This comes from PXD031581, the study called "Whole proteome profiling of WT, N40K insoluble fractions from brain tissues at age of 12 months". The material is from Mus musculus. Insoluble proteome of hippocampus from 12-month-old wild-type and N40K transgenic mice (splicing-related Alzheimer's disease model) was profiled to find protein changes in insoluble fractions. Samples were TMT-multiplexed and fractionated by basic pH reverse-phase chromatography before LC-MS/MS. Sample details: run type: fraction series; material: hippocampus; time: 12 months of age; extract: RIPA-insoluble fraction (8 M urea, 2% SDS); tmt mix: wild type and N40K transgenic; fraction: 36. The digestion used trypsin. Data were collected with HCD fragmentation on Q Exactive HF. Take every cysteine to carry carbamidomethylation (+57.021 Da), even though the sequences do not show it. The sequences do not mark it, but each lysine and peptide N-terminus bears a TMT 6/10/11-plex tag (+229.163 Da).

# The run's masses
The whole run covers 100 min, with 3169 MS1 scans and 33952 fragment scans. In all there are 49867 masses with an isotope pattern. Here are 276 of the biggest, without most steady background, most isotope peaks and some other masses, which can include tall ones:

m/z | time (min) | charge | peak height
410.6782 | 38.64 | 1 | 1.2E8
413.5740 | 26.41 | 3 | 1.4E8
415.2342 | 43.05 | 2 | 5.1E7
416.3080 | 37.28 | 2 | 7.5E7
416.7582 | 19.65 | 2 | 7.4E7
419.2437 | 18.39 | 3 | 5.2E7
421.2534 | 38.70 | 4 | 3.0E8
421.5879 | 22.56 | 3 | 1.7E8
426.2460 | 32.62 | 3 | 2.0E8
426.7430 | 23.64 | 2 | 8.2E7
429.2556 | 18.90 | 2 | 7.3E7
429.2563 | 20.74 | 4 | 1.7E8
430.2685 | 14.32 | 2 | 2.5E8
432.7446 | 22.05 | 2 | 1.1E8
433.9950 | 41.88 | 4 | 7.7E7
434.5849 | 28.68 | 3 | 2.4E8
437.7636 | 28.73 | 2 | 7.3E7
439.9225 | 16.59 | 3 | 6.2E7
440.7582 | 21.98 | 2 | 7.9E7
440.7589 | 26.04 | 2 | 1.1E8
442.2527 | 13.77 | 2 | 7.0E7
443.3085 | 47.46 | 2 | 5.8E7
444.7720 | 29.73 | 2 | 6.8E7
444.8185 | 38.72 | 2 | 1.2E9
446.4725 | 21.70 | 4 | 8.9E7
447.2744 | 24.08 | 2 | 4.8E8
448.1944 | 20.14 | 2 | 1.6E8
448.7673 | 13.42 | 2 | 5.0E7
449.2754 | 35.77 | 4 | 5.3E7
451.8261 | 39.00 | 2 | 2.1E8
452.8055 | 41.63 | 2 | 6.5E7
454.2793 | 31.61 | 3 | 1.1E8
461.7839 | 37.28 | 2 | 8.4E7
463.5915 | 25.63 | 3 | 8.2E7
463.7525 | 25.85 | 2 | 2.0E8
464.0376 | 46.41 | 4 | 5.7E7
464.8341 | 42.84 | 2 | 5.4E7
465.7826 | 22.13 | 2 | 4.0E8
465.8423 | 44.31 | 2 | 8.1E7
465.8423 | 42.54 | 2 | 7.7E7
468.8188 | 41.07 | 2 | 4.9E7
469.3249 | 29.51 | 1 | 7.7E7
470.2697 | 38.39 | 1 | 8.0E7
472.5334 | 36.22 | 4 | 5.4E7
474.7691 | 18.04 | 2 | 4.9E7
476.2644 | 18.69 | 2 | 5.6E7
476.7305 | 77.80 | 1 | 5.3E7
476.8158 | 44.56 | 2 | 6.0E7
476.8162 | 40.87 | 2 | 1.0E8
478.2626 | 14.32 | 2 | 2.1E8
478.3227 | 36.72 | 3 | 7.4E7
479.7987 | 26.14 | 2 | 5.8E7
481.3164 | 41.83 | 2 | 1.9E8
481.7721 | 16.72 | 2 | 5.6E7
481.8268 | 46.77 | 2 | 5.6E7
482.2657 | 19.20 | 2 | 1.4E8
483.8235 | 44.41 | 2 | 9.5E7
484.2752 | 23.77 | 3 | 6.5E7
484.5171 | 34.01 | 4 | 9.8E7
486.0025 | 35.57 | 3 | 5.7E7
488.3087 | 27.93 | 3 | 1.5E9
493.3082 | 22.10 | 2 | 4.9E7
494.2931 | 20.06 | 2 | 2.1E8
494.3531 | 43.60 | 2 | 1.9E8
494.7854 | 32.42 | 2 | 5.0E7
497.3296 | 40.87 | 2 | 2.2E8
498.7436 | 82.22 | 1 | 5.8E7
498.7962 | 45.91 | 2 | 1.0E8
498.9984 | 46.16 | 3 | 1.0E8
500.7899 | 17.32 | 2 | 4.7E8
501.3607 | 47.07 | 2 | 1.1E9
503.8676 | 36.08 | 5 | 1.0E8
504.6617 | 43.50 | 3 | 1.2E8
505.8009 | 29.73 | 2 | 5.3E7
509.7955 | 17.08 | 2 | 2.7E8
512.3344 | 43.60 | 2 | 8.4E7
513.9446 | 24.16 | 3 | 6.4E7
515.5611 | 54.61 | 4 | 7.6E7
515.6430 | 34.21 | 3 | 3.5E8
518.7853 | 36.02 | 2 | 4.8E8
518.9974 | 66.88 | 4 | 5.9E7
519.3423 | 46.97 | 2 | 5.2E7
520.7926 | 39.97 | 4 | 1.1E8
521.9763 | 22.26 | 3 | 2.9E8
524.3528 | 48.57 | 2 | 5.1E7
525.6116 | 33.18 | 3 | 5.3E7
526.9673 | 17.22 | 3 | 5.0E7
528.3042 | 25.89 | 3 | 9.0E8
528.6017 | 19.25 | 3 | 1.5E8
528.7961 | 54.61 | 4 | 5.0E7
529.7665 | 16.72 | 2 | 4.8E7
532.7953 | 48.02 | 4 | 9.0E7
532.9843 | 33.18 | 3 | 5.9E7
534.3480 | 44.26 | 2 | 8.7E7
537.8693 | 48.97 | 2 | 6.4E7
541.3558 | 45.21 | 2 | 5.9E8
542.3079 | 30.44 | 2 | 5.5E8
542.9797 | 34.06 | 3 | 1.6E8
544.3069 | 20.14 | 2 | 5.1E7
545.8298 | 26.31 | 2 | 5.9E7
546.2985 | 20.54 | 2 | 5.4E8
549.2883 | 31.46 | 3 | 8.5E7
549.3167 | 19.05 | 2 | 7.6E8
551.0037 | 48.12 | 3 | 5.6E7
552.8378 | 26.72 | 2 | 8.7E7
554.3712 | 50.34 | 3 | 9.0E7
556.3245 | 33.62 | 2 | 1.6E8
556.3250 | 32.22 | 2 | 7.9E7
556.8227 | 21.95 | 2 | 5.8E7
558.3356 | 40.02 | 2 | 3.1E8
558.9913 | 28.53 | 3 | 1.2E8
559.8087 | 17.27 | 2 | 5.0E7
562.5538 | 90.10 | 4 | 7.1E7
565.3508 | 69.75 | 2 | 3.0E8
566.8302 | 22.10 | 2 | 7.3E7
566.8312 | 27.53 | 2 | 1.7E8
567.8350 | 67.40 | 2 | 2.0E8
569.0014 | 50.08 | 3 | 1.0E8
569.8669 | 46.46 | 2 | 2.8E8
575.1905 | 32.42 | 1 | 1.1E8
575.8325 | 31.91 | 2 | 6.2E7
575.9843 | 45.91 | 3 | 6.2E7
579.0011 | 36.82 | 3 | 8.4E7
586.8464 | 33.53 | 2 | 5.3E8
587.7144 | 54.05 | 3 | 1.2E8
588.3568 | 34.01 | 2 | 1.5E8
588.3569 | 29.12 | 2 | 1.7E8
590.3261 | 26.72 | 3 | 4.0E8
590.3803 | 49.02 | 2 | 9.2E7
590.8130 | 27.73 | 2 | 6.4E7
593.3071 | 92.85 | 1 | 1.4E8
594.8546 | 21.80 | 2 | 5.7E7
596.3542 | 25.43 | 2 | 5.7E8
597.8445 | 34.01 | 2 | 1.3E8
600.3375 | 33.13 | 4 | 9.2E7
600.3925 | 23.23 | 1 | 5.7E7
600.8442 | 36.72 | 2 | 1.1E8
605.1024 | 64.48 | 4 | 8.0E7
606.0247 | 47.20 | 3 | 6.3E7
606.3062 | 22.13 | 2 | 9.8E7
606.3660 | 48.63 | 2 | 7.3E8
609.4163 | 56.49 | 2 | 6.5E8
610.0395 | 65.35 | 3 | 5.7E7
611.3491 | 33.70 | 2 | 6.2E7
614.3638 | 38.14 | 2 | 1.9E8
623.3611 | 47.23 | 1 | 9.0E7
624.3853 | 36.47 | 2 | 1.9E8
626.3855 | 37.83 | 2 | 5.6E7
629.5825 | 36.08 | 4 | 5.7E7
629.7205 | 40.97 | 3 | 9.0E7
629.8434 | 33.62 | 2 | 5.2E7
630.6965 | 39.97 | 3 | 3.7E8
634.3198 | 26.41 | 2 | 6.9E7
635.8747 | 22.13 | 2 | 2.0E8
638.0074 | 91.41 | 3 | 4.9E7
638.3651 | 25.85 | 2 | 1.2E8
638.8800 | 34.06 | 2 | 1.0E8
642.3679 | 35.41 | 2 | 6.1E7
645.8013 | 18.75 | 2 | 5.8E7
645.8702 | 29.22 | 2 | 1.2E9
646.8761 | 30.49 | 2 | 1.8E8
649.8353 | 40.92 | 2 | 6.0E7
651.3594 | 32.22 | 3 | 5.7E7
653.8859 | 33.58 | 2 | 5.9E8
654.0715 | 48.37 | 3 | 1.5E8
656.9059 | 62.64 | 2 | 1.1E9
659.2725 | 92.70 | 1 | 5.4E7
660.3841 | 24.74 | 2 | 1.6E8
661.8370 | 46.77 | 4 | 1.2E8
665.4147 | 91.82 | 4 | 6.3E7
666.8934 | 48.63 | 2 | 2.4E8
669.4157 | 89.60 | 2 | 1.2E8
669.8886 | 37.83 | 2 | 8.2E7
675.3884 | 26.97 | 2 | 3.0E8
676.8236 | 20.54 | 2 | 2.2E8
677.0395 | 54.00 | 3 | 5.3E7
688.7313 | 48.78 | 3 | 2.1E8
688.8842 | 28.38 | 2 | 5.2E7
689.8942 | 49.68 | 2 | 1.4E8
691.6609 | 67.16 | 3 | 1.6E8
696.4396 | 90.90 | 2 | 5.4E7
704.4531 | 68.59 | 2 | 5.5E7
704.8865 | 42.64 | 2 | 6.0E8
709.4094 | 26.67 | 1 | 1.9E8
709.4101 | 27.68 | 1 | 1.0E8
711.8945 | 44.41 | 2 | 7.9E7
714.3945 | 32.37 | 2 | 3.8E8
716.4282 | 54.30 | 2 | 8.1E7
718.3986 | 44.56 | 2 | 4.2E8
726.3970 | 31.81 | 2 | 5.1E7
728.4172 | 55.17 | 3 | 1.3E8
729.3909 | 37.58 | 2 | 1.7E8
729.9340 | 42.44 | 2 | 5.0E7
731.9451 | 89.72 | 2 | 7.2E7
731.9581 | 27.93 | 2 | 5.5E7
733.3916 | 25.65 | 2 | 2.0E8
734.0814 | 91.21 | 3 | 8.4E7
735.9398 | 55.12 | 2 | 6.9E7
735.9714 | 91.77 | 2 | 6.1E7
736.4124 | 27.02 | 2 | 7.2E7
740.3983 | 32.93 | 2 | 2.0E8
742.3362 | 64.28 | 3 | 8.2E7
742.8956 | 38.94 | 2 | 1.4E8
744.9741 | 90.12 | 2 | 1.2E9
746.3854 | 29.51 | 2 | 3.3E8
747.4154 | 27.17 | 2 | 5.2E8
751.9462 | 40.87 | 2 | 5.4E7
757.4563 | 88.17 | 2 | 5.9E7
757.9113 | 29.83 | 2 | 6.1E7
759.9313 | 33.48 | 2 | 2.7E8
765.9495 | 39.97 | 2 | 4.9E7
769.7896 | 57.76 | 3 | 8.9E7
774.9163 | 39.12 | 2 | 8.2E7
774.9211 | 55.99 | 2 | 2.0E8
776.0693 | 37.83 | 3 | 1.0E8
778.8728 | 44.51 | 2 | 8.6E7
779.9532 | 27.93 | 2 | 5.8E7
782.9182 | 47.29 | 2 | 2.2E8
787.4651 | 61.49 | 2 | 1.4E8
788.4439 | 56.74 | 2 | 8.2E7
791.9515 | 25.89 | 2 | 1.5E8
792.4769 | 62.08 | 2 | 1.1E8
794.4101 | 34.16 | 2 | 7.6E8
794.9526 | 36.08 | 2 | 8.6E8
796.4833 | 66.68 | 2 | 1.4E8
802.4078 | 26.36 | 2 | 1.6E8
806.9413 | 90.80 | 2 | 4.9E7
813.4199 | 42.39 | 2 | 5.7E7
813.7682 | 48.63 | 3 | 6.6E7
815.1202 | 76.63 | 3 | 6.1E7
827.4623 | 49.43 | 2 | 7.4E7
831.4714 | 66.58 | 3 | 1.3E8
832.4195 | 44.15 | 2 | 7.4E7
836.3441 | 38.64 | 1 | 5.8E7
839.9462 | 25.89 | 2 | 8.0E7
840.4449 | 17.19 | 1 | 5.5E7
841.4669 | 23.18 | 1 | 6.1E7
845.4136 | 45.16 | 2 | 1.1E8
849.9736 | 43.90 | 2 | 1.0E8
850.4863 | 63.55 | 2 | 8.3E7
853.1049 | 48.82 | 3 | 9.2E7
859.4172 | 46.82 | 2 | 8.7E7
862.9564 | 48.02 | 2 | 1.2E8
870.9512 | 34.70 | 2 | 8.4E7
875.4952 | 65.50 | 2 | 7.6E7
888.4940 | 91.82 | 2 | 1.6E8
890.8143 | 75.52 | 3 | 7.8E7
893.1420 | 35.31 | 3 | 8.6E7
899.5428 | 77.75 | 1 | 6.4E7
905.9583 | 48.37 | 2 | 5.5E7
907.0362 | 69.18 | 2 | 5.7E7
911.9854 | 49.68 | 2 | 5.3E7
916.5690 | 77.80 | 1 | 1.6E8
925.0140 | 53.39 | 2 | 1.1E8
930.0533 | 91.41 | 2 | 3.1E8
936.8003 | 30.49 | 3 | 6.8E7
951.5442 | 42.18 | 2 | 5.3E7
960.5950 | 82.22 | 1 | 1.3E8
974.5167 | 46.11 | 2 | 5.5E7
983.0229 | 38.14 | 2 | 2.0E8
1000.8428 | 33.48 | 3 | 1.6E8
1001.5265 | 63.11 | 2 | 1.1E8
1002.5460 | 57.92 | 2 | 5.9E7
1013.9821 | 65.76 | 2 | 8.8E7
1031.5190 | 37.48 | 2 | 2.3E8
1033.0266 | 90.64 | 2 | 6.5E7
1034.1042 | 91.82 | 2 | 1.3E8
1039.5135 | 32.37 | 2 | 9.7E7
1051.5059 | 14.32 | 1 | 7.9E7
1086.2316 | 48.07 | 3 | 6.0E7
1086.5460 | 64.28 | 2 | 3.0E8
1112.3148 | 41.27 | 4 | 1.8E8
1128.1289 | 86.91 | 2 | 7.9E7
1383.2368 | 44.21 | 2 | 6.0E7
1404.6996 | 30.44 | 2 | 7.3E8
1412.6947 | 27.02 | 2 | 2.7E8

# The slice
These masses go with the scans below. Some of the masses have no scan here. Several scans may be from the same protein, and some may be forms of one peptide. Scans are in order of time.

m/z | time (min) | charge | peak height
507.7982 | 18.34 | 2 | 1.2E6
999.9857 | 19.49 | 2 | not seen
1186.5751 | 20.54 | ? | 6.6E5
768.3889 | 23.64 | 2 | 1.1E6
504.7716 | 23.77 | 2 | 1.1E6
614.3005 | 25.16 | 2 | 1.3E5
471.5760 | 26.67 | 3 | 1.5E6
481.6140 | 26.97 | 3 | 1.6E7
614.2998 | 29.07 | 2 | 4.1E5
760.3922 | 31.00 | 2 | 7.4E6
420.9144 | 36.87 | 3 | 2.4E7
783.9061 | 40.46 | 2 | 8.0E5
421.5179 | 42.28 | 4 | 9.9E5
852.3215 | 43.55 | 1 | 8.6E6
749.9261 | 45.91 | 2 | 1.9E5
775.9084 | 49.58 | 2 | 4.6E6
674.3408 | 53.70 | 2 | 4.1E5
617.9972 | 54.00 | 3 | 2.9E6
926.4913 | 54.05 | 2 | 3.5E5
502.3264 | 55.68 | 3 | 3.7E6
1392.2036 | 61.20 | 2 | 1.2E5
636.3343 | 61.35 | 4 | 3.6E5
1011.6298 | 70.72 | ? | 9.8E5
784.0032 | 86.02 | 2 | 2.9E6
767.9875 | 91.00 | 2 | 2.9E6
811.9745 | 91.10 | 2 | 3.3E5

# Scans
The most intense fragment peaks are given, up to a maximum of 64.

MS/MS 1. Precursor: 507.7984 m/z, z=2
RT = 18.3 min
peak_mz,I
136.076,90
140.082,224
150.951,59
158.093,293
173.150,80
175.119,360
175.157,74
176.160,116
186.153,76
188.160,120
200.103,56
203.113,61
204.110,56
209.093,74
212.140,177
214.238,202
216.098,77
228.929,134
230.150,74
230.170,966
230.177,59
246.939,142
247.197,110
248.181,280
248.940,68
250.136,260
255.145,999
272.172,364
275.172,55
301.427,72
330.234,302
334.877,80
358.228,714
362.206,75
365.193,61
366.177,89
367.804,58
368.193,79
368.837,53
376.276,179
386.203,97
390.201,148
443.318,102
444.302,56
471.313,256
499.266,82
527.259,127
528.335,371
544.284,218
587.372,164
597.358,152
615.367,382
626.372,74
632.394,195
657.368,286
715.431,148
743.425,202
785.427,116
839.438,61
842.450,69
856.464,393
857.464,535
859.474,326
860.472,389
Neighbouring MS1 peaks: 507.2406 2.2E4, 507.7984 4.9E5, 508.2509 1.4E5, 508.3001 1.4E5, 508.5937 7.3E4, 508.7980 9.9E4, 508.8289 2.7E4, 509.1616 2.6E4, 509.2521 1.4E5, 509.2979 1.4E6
Best match: QIGSQPR
Est. probability: 99%
Fragment annotation: 255.15 (y2-NH3), 230.17 (whole tag), 358.23 (b1), 615.37 (b4), 528.34 (b3), 272.17 (y2), 175.12 (y1), 330.23 (a1), 158.09 (y1-NH3), 657.37 (y6), 471.31 (b2), 544.28 (y5), 743.43 (b5), 587.37 (a4), 597.36 (b4-H2O), 715.43 (a5), 527.26 (y5-NH3), 443.32 (a2), 386.20 (internal IGSQ), 216.10 (internal SQ)

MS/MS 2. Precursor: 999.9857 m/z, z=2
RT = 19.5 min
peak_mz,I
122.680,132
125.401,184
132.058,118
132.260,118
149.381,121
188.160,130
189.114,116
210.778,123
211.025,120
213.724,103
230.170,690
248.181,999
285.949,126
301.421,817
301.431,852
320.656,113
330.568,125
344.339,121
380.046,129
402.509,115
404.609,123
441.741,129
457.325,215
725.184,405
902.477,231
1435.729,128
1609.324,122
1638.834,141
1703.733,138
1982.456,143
Best match: no confident match

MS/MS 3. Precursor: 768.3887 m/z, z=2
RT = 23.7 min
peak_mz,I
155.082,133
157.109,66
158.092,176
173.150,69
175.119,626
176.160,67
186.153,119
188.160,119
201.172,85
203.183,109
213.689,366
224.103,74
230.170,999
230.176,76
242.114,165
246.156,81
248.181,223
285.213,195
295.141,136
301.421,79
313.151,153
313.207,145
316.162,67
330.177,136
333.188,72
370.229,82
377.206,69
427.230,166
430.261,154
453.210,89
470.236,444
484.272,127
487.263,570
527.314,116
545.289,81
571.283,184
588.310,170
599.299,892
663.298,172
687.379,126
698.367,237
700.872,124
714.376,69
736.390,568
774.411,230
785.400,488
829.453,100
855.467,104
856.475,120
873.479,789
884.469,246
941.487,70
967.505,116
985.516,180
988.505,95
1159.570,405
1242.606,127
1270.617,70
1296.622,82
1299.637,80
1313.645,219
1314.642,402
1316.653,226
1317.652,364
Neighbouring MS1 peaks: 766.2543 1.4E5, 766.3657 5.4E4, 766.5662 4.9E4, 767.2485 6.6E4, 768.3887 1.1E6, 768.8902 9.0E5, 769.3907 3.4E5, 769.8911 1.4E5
Best match: M[Oxidation]GNDVSVTPGSAR
Est. probability: 99%
Fragment annotation: 230.17 (whole tag), 599.30 (b4-CH4SO), 873.48 (y9), 175.12 (y1), 487.26 (y5), 736.39 (precursor-CH4SO 2+), 785.40 (b6-CH4SO), 470.24 (y5-NH3), 1159.57 (y12), 884.47 (b7-CH4SO), 698.37 (b5-CH4SO), 774.41 (y8), 571.28 (y6-NH3), 985.52 (b8-CH4SO), 158.09 (y1-NH3), 663.30 (b4), 588.31 (y6), 242.11 (internal PGS), 313.15 (internal PGSA), 484.27 (b3-CH4SO), 687.38 (y7), 855.47 (y9-H2O), 988.51 (y10), 370.23 (b2-CH4SO), 246.16 (y2), 224.10 (internal PGS-H2O), 333.19 (y3), 377.21 (b1), 316.16 (y3-NH3), 157.11 (y1-H2O)

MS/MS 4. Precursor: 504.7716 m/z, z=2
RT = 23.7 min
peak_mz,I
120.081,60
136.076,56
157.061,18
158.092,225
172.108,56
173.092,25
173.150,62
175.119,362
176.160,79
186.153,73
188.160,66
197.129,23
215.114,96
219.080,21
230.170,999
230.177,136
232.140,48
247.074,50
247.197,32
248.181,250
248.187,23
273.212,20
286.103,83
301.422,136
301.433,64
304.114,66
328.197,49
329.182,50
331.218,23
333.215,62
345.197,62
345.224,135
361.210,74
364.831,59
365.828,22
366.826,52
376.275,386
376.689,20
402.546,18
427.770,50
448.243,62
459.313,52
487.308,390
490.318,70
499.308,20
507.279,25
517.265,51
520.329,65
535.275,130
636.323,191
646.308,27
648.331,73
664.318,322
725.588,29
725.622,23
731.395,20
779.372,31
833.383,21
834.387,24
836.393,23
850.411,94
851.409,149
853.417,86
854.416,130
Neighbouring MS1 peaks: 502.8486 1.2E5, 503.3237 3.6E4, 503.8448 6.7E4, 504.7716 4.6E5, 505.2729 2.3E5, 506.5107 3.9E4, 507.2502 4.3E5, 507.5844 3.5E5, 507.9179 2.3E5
Best match: MSSEIGR
Est. probability: 99%
Fragment annotation: 230.17 (whole tag), 175.12 (y1), 664.32 (b4), 158.09 (y1-NH3), 636.32 (a4), 345.22 (y3), 535.28 (b3), 215.11 (y2-NH3), 286.10 (internal SSE-H2O), 361.21 (b1), 648.33 (y6), 304.11 (internal SSE), 333.22 (a1), 448.24 (b2), 517.27 (b3-H2O), 328.20 (y3-NH3), 232.14 (y2), 646.31 (b4-H2O), 507.28 (a3)

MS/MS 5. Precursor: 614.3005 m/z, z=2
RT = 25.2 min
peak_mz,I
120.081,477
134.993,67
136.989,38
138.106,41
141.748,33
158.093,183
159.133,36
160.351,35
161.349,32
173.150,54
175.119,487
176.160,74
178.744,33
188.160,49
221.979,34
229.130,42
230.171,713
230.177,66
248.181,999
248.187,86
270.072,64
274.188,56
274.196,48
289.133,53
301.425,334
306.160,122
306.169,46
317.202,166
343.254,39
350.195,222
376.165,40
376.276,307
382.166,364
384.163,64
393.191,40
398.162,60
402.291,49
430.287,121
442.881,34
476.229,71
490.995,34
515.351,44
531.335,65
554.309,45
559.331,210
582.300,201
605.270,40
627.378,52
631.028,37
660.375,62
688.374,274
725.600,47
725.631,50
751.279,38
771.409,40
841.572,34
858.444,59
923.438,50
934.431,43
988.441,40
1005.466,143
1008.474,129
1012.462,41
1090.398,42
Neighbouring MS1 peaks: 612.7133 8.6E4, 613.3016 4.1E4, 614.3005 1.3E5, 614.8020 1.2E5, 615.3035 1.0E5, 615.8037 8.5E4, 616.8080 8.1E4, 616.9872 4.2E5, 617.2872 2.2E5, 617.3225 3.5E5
Best match: SLEEM[Oxidation]SMR
Est. probability: 99%
Fragment annotation: 230.17 (whole tag), 175.12 (y1), 688.37 (b4), 559.33 (b3), 582.30 (precursor-CH4SO 2+), 158.09 (y1-NH3), 317.20 (b1), 306.16 (y2), 430.29 (b2), 476.23 (y4-CH4SO), 531.34 (a3), 660.38 (a4), 858.44 (b6-CH4SO), 289.13 (y2-NH3), 402.29 (a2), 393.19 (y3), 605.27 (y5-CH4SO), 771.41 (b5-CH4SO), 376.17 (y3-NH3)

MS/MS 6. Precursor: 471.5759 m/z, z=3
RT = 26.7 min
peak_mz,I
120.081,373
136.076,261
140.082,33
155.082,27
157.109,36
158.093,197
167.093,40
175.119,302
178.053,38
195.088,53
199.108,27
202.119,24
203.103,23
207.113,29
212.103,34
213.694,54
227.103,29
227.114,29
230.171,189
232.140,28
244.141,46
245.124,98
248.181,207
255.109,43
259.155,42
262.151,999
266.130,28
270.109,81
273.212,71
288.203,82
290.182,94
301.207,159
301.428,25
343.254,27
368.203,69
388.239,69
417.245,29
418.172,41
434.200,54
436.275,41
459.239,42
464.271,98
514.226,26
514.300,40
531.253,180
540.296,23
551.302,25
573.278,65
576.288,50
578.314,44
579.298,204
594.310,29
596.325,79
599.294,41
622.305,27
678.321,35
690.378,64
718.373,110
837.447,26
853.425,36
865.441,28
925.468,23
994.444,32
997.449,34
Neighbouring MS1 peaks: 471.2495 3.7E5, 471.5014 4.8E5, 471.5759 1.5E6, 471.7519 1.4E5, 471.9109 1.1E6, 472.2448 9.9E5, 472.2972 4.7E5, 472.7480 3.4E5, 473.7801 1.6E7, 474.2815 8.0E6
Best match: AYDRFPGDSR
Est. probability: 99%
Fragment annotation: 262.15 (y2), 120.08 (Imm-F), 175.12 (y1), 136.08 (Imm-Y), 579.30 (b3), 158.09 (y1-NH3), 230.17 (whole tag), 531.25 (y5), 301.21 (b1), 718.37 (b4-NH3), 245.12 (y2-NH3), 464.27 (b2), 270.11 (internal PGD), 273.21 (a1), 368.20 (b4 2+), 434.20 (y4), 576.29 (b8 2+), 244.14 (y2-H2O), 436.28 (a2), 157.11 (y1-H2O), 678.32 (y6), 266.13 (y5 2+), 865.44 (b5-NH3), 155.08 (internal PG), 514.23 (y5-NH3), 551.30 (a3)

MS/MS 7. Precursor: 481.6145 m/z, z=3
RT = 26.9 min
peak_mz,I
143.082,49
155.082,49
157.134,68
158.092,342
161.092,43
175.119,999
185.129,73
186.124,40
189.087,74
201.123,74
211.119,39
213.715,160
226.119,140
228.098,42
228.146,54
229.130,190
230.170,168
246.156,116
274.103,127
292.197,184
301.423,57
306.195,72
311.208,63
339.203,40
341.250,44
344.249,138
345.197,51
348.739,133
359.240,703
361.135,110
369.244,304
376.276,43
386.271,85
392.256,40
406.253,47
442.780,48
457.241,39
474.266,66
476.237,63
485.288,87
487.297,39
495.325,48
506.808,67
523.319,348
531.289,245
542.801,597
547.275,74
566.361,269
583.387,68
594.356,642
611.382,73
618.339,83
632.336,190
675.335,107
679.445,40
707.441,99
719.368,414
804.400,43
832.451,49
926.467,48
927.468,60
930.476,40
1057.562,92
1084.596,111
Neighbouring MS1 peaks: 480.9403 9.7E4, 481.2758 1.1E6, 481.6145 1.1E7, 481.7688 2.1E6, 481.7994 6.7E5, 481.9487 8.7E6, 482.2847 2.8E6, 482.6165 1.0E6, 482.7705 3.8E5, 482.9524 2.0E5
Best match: RPGAISTGDIAR
Est. probability: 99%
Fragment annotation: 175.12 (y1), 359.24 (y3), 594.36 (b4-NH3), 542.80 (b9 2+), 719.37 (y7), 523.32 (b3-NH3), 158.09 (y1-NH3), 531.29 (y5), 632.34 (y6), 229.13 (y2-NH3), 230.17 (whole tag), 226.12 (internal PGA), 274.10 (internal TGD), 246.16 (y2), 1084.60 (b9), 361.14 (internal STGD), 707.44 (b5-NH3), 1057.56 (y11), 485.29 (b8 2+), 386.27 (b1), 189.09 (internal ST), 201.12 (internal IS), 185.13 (internal AI), 611.38 (b4), 306.20 (b4 2+), 157.13 (internal AI-CO), 583.39 (a4), 474.27 (y4), 228.15 (y2-H2O), 155.08 (internal PG), 832.45 (y8), 406.25 (b6 2+), 161.09 (internal ST-CO), 339.20 (internal PGAI), 457.24 (y4-NH3)

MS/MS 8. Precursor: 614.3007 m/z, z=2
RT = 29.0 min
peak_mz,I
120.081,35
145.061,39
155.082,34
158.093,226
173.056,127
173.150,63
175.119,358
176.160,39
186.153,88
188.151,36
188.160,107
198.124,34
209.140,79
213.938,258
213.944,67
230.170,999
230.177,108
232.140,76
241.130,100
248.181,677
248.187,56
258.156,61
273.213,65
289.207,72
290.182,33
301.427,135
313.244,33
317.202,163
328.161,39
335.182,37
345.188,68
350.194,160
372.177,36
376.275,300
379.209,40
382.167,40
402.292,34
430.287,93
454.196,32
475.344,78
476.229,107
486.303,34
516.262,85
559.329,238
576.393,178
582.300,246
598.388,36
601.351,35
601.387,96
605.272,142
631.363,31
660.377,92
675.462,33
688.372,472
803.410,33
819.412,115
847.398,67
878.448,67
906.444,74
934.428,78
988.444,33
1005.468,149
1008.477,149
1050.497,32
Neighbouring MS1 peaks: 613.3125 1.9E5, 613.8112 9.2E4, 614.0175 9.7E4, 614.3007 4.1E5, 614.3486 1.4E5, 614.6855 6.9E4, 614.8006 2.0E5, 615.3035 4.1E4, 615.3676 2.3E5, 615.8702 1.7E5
Same precursor as scan 5, but 4 min later. A modification may sit on another residue here, which would move the fragments between the two sites. The peaks in common include scan 5's b1, b2, b3, b4 and y1.
Best match: SLEEMSM[Oxidation]R
Est. probability: 98%
Fragment annotation: 230.17 (whole tag), 688.37 (b4), 175.12 (y1), 582.30 (precursor-CH4SO 2+), 559.33 (b3), 158.09 (y1-NH3), 317.20 (b1), 605.27 (y5-CH4SO), 819.41 (b5), 476.23 (y4-CH4SO), 430.29 (b2), 660.38 (a4), 906.44 (b6), 289.21 (a1), 345.19 (y3-CH4SO), 847.40 (y7-CH4SO), 878.45 (a6), 258.16 (y2-CH4SO), 372.18 (internal LEE), 402.29 (a2)

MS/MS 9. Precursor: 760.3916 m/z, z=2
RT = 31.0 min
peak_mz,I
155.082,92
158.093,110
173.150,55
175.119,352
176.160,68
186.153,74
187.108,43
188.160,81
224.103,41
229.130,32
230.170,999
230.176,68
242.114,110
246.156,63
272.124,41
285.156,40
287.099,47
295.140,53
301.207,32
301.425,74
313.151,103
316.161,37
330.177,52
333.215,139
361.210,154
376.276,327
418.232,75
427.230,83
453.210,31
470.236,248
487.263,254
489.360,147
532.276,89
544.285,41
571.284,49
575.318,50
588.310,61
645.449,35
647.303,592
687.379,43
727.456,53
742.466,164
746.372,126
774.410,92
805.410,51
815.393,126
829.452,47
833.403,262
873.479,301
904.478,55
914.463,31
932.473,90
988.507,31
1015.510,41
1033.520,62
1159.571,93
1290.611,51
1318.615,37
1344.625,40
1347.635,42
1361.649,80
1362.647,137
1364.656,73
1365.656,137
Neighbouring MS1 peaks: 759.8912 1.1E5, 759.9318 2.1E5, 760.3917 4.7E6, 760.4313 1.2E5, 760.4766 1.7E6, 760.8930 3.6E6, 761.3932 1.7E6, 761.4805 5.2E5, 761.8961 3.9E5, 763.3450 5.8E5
Relative to scan 3, this peptide measures about 15.99 Da lighter. Shared peaks include that scan's y2, y5, y6, y7, y8, y9, y10 and y12. Moved by the same mass: that scan's b1 to 361.21, b4 to 647.30.
Best match: MGNDVSVTPGSAR
Est. probability: 99%
Fragment annotation: 230.17 (whole tag), 647.30 (b4), 175.12 (y1), 873.48 (y9), 833.40 (b6), 487.26 (y5), 470.24 (y5-NH3), 361.21 (b1), 333.22 (a1), 746.37 (b5), 815.39 (b6-H2O), 242.11 (internal PGS), 158.09 (y1-NH3), 313.15 (internal PGSA), 1159.57 (y12), 774.41 (y8), 155.08 (internal PG), 932.47 (b7), 532.28 (b3), 418.23 (b2), 246.16 (y2), 1033.52 (b8), 588.31 (y6), 904.48 (a7), 805.41 (a6), 571.28 (y6-NH3), 287.10 (internal GND), 187.11 (internal VS), 687.38 (y7), 224.10 (internal PGS-H2O), 1015.51 (b8-H2O), 316.16 (y3-NH3), 229.13 (y2-NH3), 914.46 (b7-H2O), 988.51 (y10)

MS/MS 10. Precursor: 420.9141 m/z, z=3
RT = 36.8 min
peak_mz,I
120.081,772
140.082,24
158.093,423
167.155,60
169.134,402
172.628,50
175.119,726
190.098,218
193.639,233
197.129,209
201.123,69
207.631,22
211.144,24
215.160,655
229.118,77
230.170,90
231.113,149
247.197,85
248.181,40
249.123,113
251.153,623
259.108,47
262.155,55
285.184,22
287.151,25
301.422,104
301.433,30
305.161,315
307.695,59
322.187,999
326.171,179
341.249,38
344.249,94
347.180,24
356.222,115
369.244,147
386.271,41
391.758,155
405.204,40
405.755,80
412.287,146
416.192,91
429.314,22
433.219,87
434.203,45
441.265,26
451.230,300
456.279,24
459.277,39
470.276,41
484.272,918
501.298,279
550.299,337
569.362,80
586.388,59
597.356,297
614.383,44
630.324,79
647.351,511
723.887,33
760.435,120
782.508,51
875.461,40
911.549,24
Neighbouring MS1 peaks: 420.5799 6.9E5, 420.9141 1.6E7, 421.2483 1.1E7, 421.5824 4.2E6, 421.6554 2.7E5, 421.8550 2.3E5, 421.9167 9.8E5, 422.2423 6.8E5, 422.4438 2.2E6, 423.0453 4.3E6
Best match: RDIPVEFR
Est. probability: 99%
Fragment annotation: 322.19 (y2), 484.27 (b2-NH3), 120.08 (Imm-F), 175.12 (y1), 251.15 (b2 2+), 647.35 (y5), 158.09 (y1-NH3), 169.13 (internal PV-CO), 550.30 (y4), 305.16 (y2-NH3), 451.23 (y3), 597.36 (b3-NH3), 501.30 (b2), 193.64 (b1 2+), 197.13 (internal PV), 326.17 (internal DIP), 760.44 (y6), 356.22 (b4 2+), 230.17 (whole tag), 433.22 (y3-H2O), 405.76 (b5 2+), 630.32 (y5-NH3), 229.12 (internal DI), 201.12 (internal DI-CO), 307.70 (b3 2+), 586.39 (a3), 434.20 (y3-NH3), 614.38 (b3), 386.27 (b1), 470.28 (b6 2+), 875.46 (y7), 211.14 (internal IP)

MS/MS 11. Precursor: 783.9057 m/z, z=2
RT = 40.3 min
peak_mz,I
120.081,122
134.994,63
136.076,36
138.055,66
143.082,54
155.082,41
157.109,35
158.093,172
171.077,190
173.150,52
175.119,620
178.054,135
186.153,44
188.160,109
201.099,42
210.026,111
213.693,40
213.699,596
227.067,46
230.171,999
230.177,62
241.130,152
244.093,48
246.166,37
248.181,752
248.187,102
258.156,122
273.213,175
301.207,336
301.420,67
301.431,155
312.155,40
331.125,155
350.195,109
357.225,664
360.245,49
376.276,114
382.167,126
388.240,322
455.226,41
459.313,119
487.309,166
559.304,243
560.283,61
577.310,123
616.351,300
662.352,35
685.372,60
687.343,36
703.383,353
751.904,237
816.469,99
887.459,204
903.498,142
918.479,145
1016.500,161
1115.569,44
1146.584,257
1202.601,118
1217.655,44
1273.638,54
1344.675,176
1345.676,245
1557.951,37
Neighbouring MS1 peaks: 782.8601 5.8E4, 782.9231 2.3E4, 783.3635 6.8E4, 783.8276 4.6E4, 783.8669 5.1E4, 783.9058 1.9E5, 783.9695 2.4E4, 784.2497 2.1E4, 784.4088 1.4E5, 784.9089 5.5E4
Best match: ASVESLSQDVM[Oxidation]R
Est. probability: 99%
Fragment annotation: 230.17 (whole tag), 357.23 (y3-CH4SO), 175.12 (y1), 703.38 (b5), 301.21 (b1), 388.24 (b2), 616.35 (b4), 1146.58 (b9), 751.90 (precursor-CH4SO 2+), 887.46 (y8-CH4SO), 273.21 (a1), 158.09 (y1-NH3), 487.31 (b3), 1016.50 (y9-CH4SO), 331.13 (internal SQD), 903.50 (b7), 258.16 (y2-CH4SO), 459.31 (a3), 1202.60 (y11-CH4SO), 816.47 (b6), 685.37 (b5-H2O), 360.25 (a2), 1115.57 (y10-CH4SO), 687.34 (y6-CH4SO), 157.11 (y1-H2O)

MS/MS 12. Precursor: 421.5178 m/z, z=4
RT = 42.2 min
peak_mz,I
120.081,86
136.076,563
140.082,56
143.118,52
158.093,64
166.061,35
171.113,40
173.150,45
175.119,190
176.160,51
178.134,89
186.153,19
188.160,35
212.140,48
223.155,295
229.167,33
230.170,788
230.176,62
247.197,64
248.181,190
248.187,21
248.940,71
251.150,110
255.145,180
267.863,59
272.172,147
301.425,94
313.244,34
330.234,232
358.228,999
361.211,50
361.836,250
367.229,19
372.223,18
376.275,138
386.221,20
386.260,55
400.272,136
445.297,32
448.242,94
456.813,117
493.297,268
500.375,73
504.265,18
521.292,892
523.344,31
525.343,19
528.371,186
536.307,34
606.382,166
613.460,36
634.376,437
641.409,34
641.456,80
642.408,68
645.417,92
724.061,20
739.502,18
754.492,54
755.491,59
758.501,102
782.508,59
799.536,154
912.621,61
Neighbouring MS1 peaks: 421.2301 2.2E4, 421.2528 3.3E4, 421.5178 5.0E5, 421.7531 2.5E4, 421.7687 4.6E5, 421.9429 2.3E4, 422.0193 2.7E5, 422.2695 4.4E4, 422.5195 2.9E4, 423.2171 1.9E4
Best match: QYLHIGLKPR
Est. probability: 99%
Fragment annotation: 358.23 (b1), 521.29 (b2), 230.17 (whole tag), 136.08 (Imm-Y), 634.38 (b3), 223.16 (internal LH-CO), 493.30 (a2), 330.23 (a1), 175.12 (y1), 528.37 (internal GLK), 255.15 (y2-NH3), 606.38 (a3), 799.54 (y5), 272.17 (y2), 400.27 (y5 2+), 456.81 (y6 2+), 251.15 (internal LH), 641.46 (internal IGLK), 158.09 (y1-NH3), 912.62 (y6), 782.51 (y5-NH3), 143.12 (internal IG-CO), 171.11 (internal IG), 386.22 (b4 2+), 525.34 (y7 2+), 504.27 (b2-NH3)

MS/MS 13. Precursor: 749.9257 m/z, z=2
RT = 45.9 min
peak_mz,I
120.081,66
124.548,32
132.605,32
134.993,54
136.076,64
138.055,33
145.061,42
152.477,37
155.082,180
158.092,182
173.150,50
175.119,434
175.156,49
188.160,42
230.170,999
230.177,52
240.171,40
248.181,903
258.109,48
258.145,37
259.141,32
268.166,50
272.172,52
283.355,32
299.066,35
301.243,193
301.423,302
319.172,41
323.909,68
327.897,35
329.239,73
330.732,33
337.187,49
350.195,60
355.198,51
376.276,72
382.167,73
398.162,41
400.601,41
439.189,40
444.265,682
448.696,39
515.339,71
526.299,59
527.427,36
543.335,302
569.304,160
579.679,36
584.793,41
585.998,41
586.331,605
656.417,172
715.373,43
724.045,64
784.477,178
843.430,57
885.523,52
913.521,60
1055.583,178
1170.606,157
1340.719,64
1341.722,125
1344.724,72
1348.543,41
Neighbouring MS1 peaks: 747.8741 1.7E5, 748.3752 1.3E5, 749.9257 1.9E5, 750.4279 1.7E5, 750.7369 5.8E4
Best match: VDVIQEPGLSGR
Est. probability: 99%
Fragment annotation: 230.17 (whole tag), 444.27 (b2), 586.33 (y6), 175.12 (y1), 543.34 (b3), 301.24 (a1), 158.09 (y1-NH3), 155.08 (internal PG), 784.48 (b5), 1055.58 (y10), 656.42 (b4), 569.30 (y6-NH3), 1170.61 (y11), 329.24 (b1), 515.34 (a3), 913.52 (b6), 843.43 (y8), 885.52 (a6), 355.20 (internal PGLS), 268.17 (internal PGL), 258.11 (internal QE), 715.37 (y7), 145.06 (internal SG), 319.17 (y3), 258.15 (internal GLS)

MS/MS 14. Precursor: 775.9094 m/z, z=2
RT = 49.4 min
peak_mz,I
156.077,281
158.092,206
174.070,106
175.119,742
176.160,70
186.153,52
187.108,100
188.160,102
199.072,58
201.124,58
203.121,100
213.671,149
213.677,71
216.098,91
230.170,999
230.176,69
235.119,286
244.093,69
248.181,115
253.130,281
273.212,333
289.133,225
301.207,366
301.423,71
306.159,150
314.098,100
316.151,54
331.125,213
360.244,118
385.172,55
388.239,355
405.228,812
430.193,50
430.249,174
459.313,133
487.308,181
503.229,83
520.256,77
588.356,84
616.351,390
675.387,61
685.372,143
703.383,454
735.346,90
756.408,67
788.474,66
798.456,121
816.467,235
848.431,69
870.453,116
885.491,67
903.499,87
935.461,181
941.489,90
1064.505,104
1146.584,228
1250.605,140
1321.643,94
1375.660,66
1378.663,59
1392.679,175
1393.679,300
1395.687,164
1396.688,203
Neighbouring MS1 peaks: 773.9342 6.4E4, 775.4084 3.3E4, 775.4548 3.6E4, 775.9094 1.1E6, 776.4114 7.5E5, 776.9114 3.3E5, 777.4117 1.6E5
Compared with scan 11, this peptide measures about 15.99 Da lighter. Shared peaks include that scan's b2, b3, b4, b5, b6, b7, b9 and y1.
Best match: ASVESLSQDVMR
Est. probability: 99%
Fragment annotation: 230.17 (whole tag), 405.23 (y3), 175.12 (y1), 703.38 (b5), 616.35 (b4), 301.21 (b1), 388.24 (b2), 273.21 (a1), 816.47 (b6), 1146.58 (b9), 289.13 (y2-NH3), 331.13 (internal SQD), 158.09 (y1-NH3), 487.31 (b3), 935.46 (y8), 306.16 (y2), 685.37 (b5-H2O), 1250.61 (y11), 459.31 (a3), 798.46 (b6-H2O), 360.24 (a2), 1064.51 (y9), 187.11 (internal SV), 216.10 (internal SQ), 735.35 (y6), 903.50 (b7), 588.36 (a4), 503.23 (y4-NH3), 520.26 (y4), 848.43 (y7), 244.09 (internal QD), 885.49 (b7-H2O), 788.47 (a6), 675.39 (a5), 201.12 (internal SL), 316.15 (internal SVE), 430.19 (internal SQDV)

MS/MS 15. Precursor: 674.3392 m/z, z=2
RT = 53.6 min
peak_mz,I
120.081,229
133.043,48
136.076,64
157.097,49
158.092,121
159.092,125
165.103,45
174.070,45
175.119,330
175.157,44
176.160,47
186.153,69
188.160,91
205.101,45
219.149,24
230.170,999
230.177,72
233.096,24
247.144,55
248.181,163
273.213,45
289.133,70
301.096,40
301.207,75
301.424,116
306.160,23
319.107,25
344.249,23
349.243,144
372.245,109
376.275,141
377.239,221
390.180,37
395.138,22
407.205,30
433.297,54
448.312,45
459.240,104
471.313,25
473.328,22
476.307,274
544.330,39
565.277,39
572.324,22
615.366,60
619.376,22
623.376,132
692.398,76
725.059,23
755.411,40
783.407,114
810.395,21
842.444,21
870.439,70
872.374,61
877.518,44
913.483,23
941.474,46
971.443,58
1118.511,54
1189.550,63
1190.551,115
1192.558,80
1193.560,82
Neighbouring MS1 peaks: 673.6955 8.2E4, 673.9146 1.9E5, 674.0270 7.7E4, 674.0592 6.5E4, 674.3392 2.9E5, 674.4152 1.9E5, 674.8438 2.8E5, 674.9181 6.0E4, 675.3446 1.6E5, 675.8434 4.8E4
Best match: FVFCSATMR
Est. probability: 90%
Fragment annotation: 230.17 (whole tag), 175.12 (y1), 476.31 (b2), 120.08 (Imm-F), 377.24 (b1), 349.24 (a1), 623.38 (b3), 158.09 (y1-NH3), 783.41 (b4), 870.44 (b5), 289.13 (y2-NH3), 872.37 (y7), 971.44 (y8), 133.04 (Imm-C(cam)), 941.47 (b6), 448.31 (a2), 301.10 (internal CSA-H2O), 755.41 (a4), 565.28 (y5), 390.18 (y3-NH3), 407.21 (y3), 319.11 (internal CSA), 306.16 (y2), 913.48 (a6), 395.14 (internal FCS), 842.44 (a5)

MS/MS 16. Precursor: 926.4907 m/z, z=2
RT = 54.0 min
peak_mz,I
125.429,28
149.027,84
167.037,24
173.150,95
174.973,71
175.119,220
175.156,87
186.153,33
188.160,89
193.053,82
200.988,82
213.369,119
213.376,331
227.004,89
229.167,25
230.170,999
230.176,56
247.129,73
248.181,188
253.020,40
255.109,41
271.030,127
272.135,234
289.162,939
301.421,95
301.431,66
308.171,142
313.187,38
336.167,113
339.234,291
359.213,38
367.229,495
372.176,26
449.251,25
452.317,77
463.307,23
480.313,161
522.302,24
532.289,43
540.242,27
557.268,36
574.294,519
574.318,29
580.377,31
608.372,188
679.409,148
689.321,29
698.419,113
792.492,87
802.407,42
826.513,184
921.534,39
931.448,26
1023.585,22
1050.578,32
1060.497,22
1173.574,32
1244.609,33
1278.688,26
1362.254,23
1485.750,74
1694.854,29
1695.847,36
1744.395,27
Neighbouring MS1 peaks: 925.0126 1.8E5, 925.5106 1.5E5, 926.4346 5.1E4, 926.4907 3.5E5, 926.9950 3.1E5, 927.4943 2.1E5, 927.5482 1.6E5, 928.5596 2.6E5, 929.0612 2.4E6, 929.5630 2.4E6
Best match: HLQALEELDLGDNR
Est. probability: 99%
Fragment annotation: 230.17 (whole tag), 289.16 (y2), 574.29 (y5), 367.23 (b1), 339.23 (a1), 272.14 (y2-NH3), 175.12 (y1), 608.37 (b3), 480.31 (b2), 679.41 (b4), 792.49 (b5), 452.32 (a2), 1485.75 (y13), 802.41 (y7), 921.53 (b6), 313.19 (internal LQA), 557.27 (y5-NH3), 1244.61 (y11), 1050.58 (b7), 1173.57 (y10), 580.38 (a3), 689.32 (y6), 372.18 (internal LEE), 1278.69 (b9), 931.45 (y8), 1060.50 (y9)

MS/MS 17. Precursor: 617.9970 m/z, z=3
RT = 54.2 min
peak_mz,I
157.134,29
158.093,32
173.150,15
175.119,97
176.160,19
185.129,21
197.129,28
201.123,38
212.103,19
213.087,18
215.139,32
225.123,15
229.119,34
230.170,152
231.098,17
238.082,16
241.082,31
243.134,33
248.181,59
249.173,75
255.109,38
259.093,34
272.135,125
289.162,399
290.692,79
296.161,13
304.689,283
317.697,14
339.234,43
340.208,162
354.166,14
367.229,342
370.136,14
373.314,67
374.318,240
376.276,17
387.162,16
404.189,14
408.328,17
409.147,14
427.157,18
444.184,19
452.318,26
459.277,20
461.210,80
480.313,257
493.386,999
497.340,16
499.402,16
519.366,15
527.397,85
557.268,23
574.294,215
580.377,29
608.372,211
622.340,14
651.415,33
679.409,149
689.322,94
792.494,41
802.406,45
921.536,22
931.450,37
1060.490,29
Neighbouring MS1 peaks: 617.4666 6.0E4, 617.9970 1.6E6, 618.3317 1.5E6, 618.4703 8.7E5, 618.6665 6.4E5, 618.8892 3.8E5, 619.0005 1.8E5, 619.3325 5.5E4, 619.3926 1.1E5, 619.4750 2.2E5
The same neutral mass as scan 16, in a different charge state and at about the same time. Recurring here: that scan's b6, y1, y2, y5, y6, y7, y8 and y9.
Best match: HLQALEELDLGDNR
Est. probability: 99%
Fragment annotation: 289.16 (y2), 367.23 (b1), 304.69 (b3 2+), 480.31 (b2), 574.29 (y5), 608.37 (b3), 340.21 (b4 2+), 230.17 (whole tag), 679.41 (b4), 272.14 (y2-NH3), 175.12 (y1), 689.32 (y6), 461.21 (y4), 802.41 (y7), 339.23 (a1), 792.49 (b5), 201.12 (internal LD-CO), 931.45 (y8), 229.12 (internal LD), 259.09 (internal EE), 651.42 (a4), 243.13 (internal LE), 158.09 (y1-NH3), 215.14 (internal LE-CO), 241.08 (internal EE-H2O), 157.13 (internal AL-CO), 1060.49 (y9), 580.38 (a3), 452.32 (a2), 557.27 (y5-NH3), 921.54 (b6), 185.13 (internal AL), 444.18 (y4-NH3), 231.10 (internal EE-CO), 387.16 (y3-NH3), 225.12 (internal LE-H2O), 404.19 (y3)

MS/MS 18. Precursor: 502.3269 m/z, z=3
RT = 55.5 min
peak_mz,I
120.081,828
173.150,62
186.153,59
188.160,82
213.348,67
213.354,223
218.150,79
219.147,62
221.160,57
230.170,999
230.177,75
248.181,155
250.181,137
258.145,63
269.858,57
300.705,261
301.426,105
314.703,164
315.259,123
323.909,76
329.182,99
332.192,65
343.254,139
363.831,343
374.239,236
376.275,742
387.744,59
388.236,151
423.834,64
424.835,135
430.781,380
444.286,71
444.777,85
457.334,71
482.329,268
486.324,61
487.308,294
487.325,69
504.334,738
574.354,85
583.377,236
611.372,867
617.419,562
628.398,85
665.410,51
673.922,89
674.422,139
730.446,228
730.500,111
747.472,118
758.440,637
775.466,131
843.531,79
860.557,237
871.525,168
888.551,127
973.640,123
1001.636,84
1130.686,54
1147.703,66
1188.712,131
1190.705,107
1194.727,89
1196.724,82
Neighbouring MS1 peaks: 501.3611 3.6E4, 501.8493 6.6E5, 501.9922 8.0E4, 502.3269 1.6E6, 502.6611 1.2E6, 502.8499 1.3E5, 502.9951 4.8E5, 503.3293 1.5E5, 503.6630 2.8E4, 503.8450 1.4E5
Best match: IREFILQK
Est. probability: 99%
Fragment annotation: 230.17 (whole tag), 611.37 (b3-NH3), 120.08 (Imm-F), 376.28 (y1), 504.33 (y2), 758.44 (b4-NH3), 617.42 (y3), 487.31 (y2-NH3), 482.33 (b2-NH3), 860.56 (a5), 871.53 (b5-NH3), 314.70 (b3 2+), 388.24 (b4 2+), 343.25 (b1), 250.18 (b2 2+), 775.47 (b4), 888.55 (b5), 315.26 (a1), 973.64 (a6), 747.47 (a4), 730.50 (y4), 628.40 (b3), 444.78 (b5 2+), 1001.64 (b6), 486.32 (y2-H2O)

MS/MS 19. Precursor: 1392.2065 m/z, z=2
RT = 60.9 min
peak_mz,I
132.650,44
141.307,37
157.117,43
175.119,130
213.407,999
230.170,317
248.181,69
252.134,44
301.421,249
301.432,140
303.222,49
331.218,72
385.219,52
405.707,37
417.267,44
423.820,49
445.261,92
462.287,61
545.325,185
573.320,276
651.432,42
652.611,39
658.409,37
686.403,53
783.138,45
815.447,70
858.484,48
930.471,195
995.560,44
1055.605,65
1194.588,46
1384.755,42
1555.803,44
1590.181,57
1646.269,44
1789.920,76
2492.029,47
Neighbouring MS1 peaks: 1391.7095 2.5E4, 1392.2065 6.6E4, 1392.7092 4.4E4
Best match: TNQLEDTYGM[Oxidation]SAATGPATVVQNLR isolated at M+1
Est. probability: 85%
Fragment annotation: 230.17 (whole tag), 573.32 (b3), 930.47 (b6), 545.33 (a3), 175.12 (y1), 445.26 (b2), 331.22 (b1), 815.45 (b5), 686.40 (b4), 385.22 (y3-NH3), 303.22 (a1), 1194.59 (b8), 417.27 (a2), 1384.76 (y14), 658.41 (a4)

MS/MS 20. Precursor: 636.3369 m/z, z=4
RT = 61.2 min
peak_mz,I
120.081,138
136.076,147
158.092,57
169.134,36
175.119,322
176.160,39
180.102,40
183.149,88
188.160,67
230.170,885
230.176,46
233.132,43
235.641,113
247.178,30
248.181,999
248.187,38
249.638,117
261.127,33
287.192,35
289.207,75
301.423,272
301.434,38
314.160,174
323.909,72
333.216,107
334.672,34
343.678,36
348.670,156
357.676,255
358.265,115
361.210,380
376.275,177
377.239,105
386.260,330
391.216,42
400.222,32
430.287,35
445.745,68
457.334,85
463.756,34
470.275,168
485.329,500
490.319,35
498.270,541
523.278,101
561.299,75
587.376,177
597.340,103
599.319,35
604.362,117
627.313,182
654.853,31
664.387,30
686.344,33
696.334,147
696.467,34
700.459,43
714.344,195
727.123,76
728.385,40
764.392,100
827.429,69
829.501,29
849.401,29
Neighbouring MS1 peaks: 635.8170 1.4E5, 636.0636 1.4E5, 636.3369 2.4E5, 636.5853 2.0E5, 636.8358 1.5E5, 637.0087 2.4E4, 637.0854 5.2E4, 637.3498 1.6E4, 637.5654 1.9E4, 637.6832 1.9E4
Best match: MHESMKLFDSICNNK isolated at M+1
Est. probability: 99%
Fragment annotation: 230.17 (whole tag), 498.27 (b2), 361.21 (b1), 357.68 (b4 2+), 714.34 (b4), 627.31 (b3), 376.28 (y1), 314.16 (b3 2+), 470.28 (a2), 348.67 (b4-H2O 2+), 696.33 (b4-H2O), 120.08 (Imm-F), 604.36 (y3), 249.64 (b2 2+), 358.27 (y1-H2O), 333.22 (a1), 764.39 (y4), 490.32 (y2), 599.32 (a3)

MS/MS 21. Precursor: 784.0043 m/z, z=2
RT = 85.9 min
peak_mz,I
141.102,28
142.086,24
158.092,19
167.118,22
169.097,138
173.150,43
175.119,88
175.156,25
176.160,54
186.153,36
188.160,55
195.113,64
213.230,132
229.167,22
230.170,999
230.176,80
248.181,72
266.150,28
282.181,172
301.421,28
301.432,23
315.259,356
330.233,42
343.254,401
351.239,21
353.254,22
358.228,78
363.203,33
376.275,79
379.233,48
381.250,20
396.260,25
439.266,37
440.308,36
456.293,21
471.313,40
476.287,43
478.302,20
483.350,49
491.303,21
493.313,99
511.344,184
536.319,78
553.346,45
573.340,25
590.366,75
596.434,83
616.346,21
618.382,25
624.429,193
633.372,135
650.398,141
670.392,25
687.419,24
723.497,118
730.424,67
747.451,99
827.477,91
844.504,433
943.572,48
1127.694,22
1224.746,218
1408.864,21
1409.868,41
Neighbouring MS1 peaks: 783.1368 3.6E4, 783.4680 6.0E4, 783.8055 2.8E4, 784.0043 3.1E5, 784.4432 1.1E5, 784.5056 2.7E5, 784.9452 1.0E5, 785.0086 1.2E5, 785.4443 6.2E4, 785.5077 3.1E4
Best match: LPALVPPPPPALR
Est. probability: 99%
Fragment annotation: 230.17 (whole tag), 844.50 (y8), 343.25 (b1), 315.26 (a1), 1224.75 (y12), 624.43 (b4), 511.34 (b3), 282.18 (internal PAL), 650.40 (y6), 169.10 (internal PA), 633.37 (y6-NH3), 723.50 (b5), 747.45 (y7), 827.48 (y8-NH3), 175.12 (y1), 596.43 (a4), 536.32 (y5-NH3), 730.42 (y7-NH3), 195.11 (internal PP), 483.35 (a3), 943.57 (y9), 379.23 (internal PPAL), 553.35 (y5), 476.29 (internal PPPAL), 439.27 (y4-NH3), 440.31 (b2), 363.20 (internal PPPA), 141.10 (internal PA-CO), 266.15 (internal PPA), 573.34 (internal PPPPAL), 1127.69 (y11), 167.12 (internal PP-CO), 456.29 (y4), 478.30 (internal PALVP), 381.25 (internal PALV), 158.09 (y1-NH3)

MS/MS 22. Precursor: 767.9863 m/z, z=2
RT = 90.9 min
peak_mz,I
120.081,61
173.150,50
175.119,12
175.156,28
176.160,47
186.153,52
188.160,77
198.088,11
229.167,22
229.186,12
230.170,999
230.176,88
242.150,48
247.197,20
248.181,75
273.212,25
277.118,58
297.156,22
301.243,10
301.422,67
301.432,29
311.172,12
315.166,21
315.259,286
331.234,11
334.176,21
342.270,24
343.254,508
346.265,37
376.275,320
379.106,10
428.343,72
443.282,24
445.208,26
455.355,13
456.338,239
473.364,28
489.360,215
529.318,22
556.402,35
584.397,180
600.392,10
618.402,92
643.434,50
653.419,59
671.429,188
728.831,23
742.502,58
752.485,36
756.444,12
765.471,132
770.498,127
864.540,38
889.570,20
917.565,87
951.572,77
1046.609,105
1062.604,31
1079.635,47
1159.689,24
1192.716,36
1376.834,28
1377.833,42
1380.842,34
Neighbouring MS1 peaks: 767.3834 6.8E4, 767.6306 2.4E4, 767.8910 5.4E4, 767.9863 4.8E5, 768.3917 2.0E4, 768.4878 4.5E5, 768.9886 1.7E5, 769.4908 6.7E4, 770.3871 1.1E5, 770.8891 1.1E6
Best match: LIQSVFEIK
Est. probability: 99%
Fragment annotation: 230.17 (whole tag), 343.25 (b1), 376.28 (y1), 315.26 (a1), 456.34 (b2), 489.36 (y2), 671.43 (b4), 584.40 (b3), 765.47 (y4), 770.50 (b5), 1046.61 (b7), 618.40 (y3), 917.57 (b6), 951.57 (y6), 428.34 (a2), 120.08 (Imm-F), 653.42 (b4-H2O), 277.12 (internal FE), 742.50 (a5), 643.43 (a4), 242.15 (internal IQ), 1079.64 (y7), 864.54 (y5), 752.49 (b5-H2O), 1192.72 (y8), 556.40 (a3), 1062.60 (y7-NH3), 1159.69 (b8), 297.16 (internal QSV-H2O), 315.17 (internal QSV), 334.18 (internal SVF), 889.57 (a6), 600.39 (y3-H2O)

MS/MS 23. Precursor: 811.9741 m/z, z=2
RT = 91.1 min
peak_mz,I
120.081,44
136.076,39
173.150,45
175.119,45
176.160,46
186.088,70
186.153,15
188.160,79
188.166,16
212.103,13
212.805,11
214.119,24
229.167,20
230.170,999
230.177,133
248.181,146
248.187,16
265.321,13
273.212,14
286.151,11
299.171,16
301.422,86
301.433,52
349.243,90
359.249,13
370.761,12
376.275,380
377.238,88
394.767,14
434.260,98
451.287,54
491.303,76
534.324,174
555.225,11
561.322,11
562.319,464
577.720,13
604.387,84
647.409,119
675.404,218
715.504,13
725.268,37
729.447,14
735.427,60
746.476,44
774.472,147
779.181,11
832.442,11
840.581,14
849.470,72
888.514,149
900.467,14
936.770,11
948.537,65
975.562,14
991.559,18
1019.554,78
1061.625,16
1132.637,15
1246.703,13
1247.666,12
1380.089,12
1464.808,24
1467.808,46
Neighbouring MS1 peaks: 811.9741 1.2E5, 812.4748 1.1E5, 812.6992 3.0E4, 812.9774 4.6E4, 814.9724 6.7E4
Best match: FGQIVNMLDK
Est. probability: 99%
Fragment annotation: 230.17 (whole tag), 562.32 (b3), 376.28 (y1), 675.40 (b4), 534.32 (a3), 888.51 (b6), 774.47 (b5), 647.41 (a4), 434.26 (b2), 349.24 (a1), 377.24 (b1), 604.39 (y3), 1019.55 (b7), 491.30 (y2), 849.47 (y5), 186.09 (internal GQ), 948.54 (y6), 735.43 (y4), 746.48 (a5), 120.08 (Imm-F), 214.12 (internal VN), 991.56 (a7), 299.17 (internal GQI), 1061.63 (y7), 1132.64 (b8), 1246.70 (y9), 359.25 (y1-NH3), 1247.67 (b9), 832.44 (y5-NH3)

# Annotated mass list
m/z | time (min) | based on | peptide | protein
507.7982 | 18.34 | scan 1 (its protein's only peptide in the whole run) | QIGSQPR | Tecpr2 (rests on one peptide)
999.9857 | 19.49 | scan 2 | not assigned | -
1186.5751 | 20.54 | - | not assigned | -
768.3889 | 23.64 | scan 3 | M[Oxidation]GNDVSVTPGSAR | Itih5
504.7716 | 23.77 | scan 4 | MSSEIGR | Ythdc2
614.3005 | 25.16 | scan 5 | SLEEM[Oxidation]SMR | Myo18a
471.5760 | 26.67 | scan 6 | AYDRFPGDSR | Nlgn2
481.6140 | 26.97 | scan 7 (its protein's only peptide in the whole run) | RPGAISTGDIAR | Mrpl3 (rests on one peptide)
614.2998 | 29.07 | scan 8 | SLEEMSM[Oxidation]R | Myo18a
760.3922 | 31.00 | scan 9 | MGNDVSVTPGSAR | Itih5
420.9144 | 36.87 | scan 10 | RDIPVEFR | Itih5
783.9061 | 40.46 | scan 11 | ASVESLSQDVM[Oxidation]R | Vps52
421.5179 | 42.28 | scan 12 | QYLHIGLKPR | Nlgn2
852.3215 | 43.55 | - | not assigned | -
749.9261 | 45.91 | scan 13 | VDVIQEPGLSGR | Tmx4
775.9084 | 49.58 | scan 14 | ASVESLSQDVMR | Vps52
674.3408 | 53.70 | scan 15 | FVFCSATMR | Scai
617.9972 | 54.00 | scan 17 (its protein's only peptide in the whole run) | HLQALEELDLGDNR | Rtn4rl2 (rests on one peptide)
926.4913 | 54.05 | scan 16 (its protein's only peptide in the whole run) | HLQALEELDLGDNR | Rtn4rl2 (rests on one peptide)
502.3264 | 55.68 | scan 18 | IREFILQK | Vps52
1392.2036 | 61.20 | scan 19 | TNQLEDTYGM[Oxidation]SAATGPATVVQNLR isolated at M+1 | Itih5
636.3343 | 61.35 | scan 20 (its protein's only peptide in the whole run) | MHESMKLFDSICNNK isolated at M+1 | Gnai2 (or a close relative) (rests on one peptide)
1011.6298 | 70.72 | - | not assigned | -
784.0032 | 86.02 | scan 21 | LPALVPPPPPALR | Myo18a
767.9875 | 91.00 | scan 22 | LIQSVFEIK | Exoc5
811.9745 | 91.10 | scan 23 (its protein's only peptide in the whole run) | FGQIVNMLDK | Epha4 (rests on one peptide)

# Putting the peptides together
- Scans 3, 9, 10 and 19: 3 peptides of Inter-alpha-trypsin inhibitor heavy chain H5 (Itih5, Q8BJD1). These scans cover residues 543-550, 552-564 and 630-653 of its 952 residues.
- Scans 5, 8 and 21: 2 peptides of Unconventional myosin-XVIIIa (Myo18a, Q9JMH9). These scans cover residues 35-42 and 207-219 of its 2050 residues.
- Scans 6 and 12: 2 peptides of Neuroligin-2 (Nlgn2, Q69ZK9). These scans cover residues 579-588 and 662-671 of its 836 residues.
- Scans 11, 14 and 18: 2 peptides of Vacuolar protein sorting-associated protein 52 homolog (Vps52, Q8C754). These scans cover residues 238-245 and 651-662 of its 723 residues.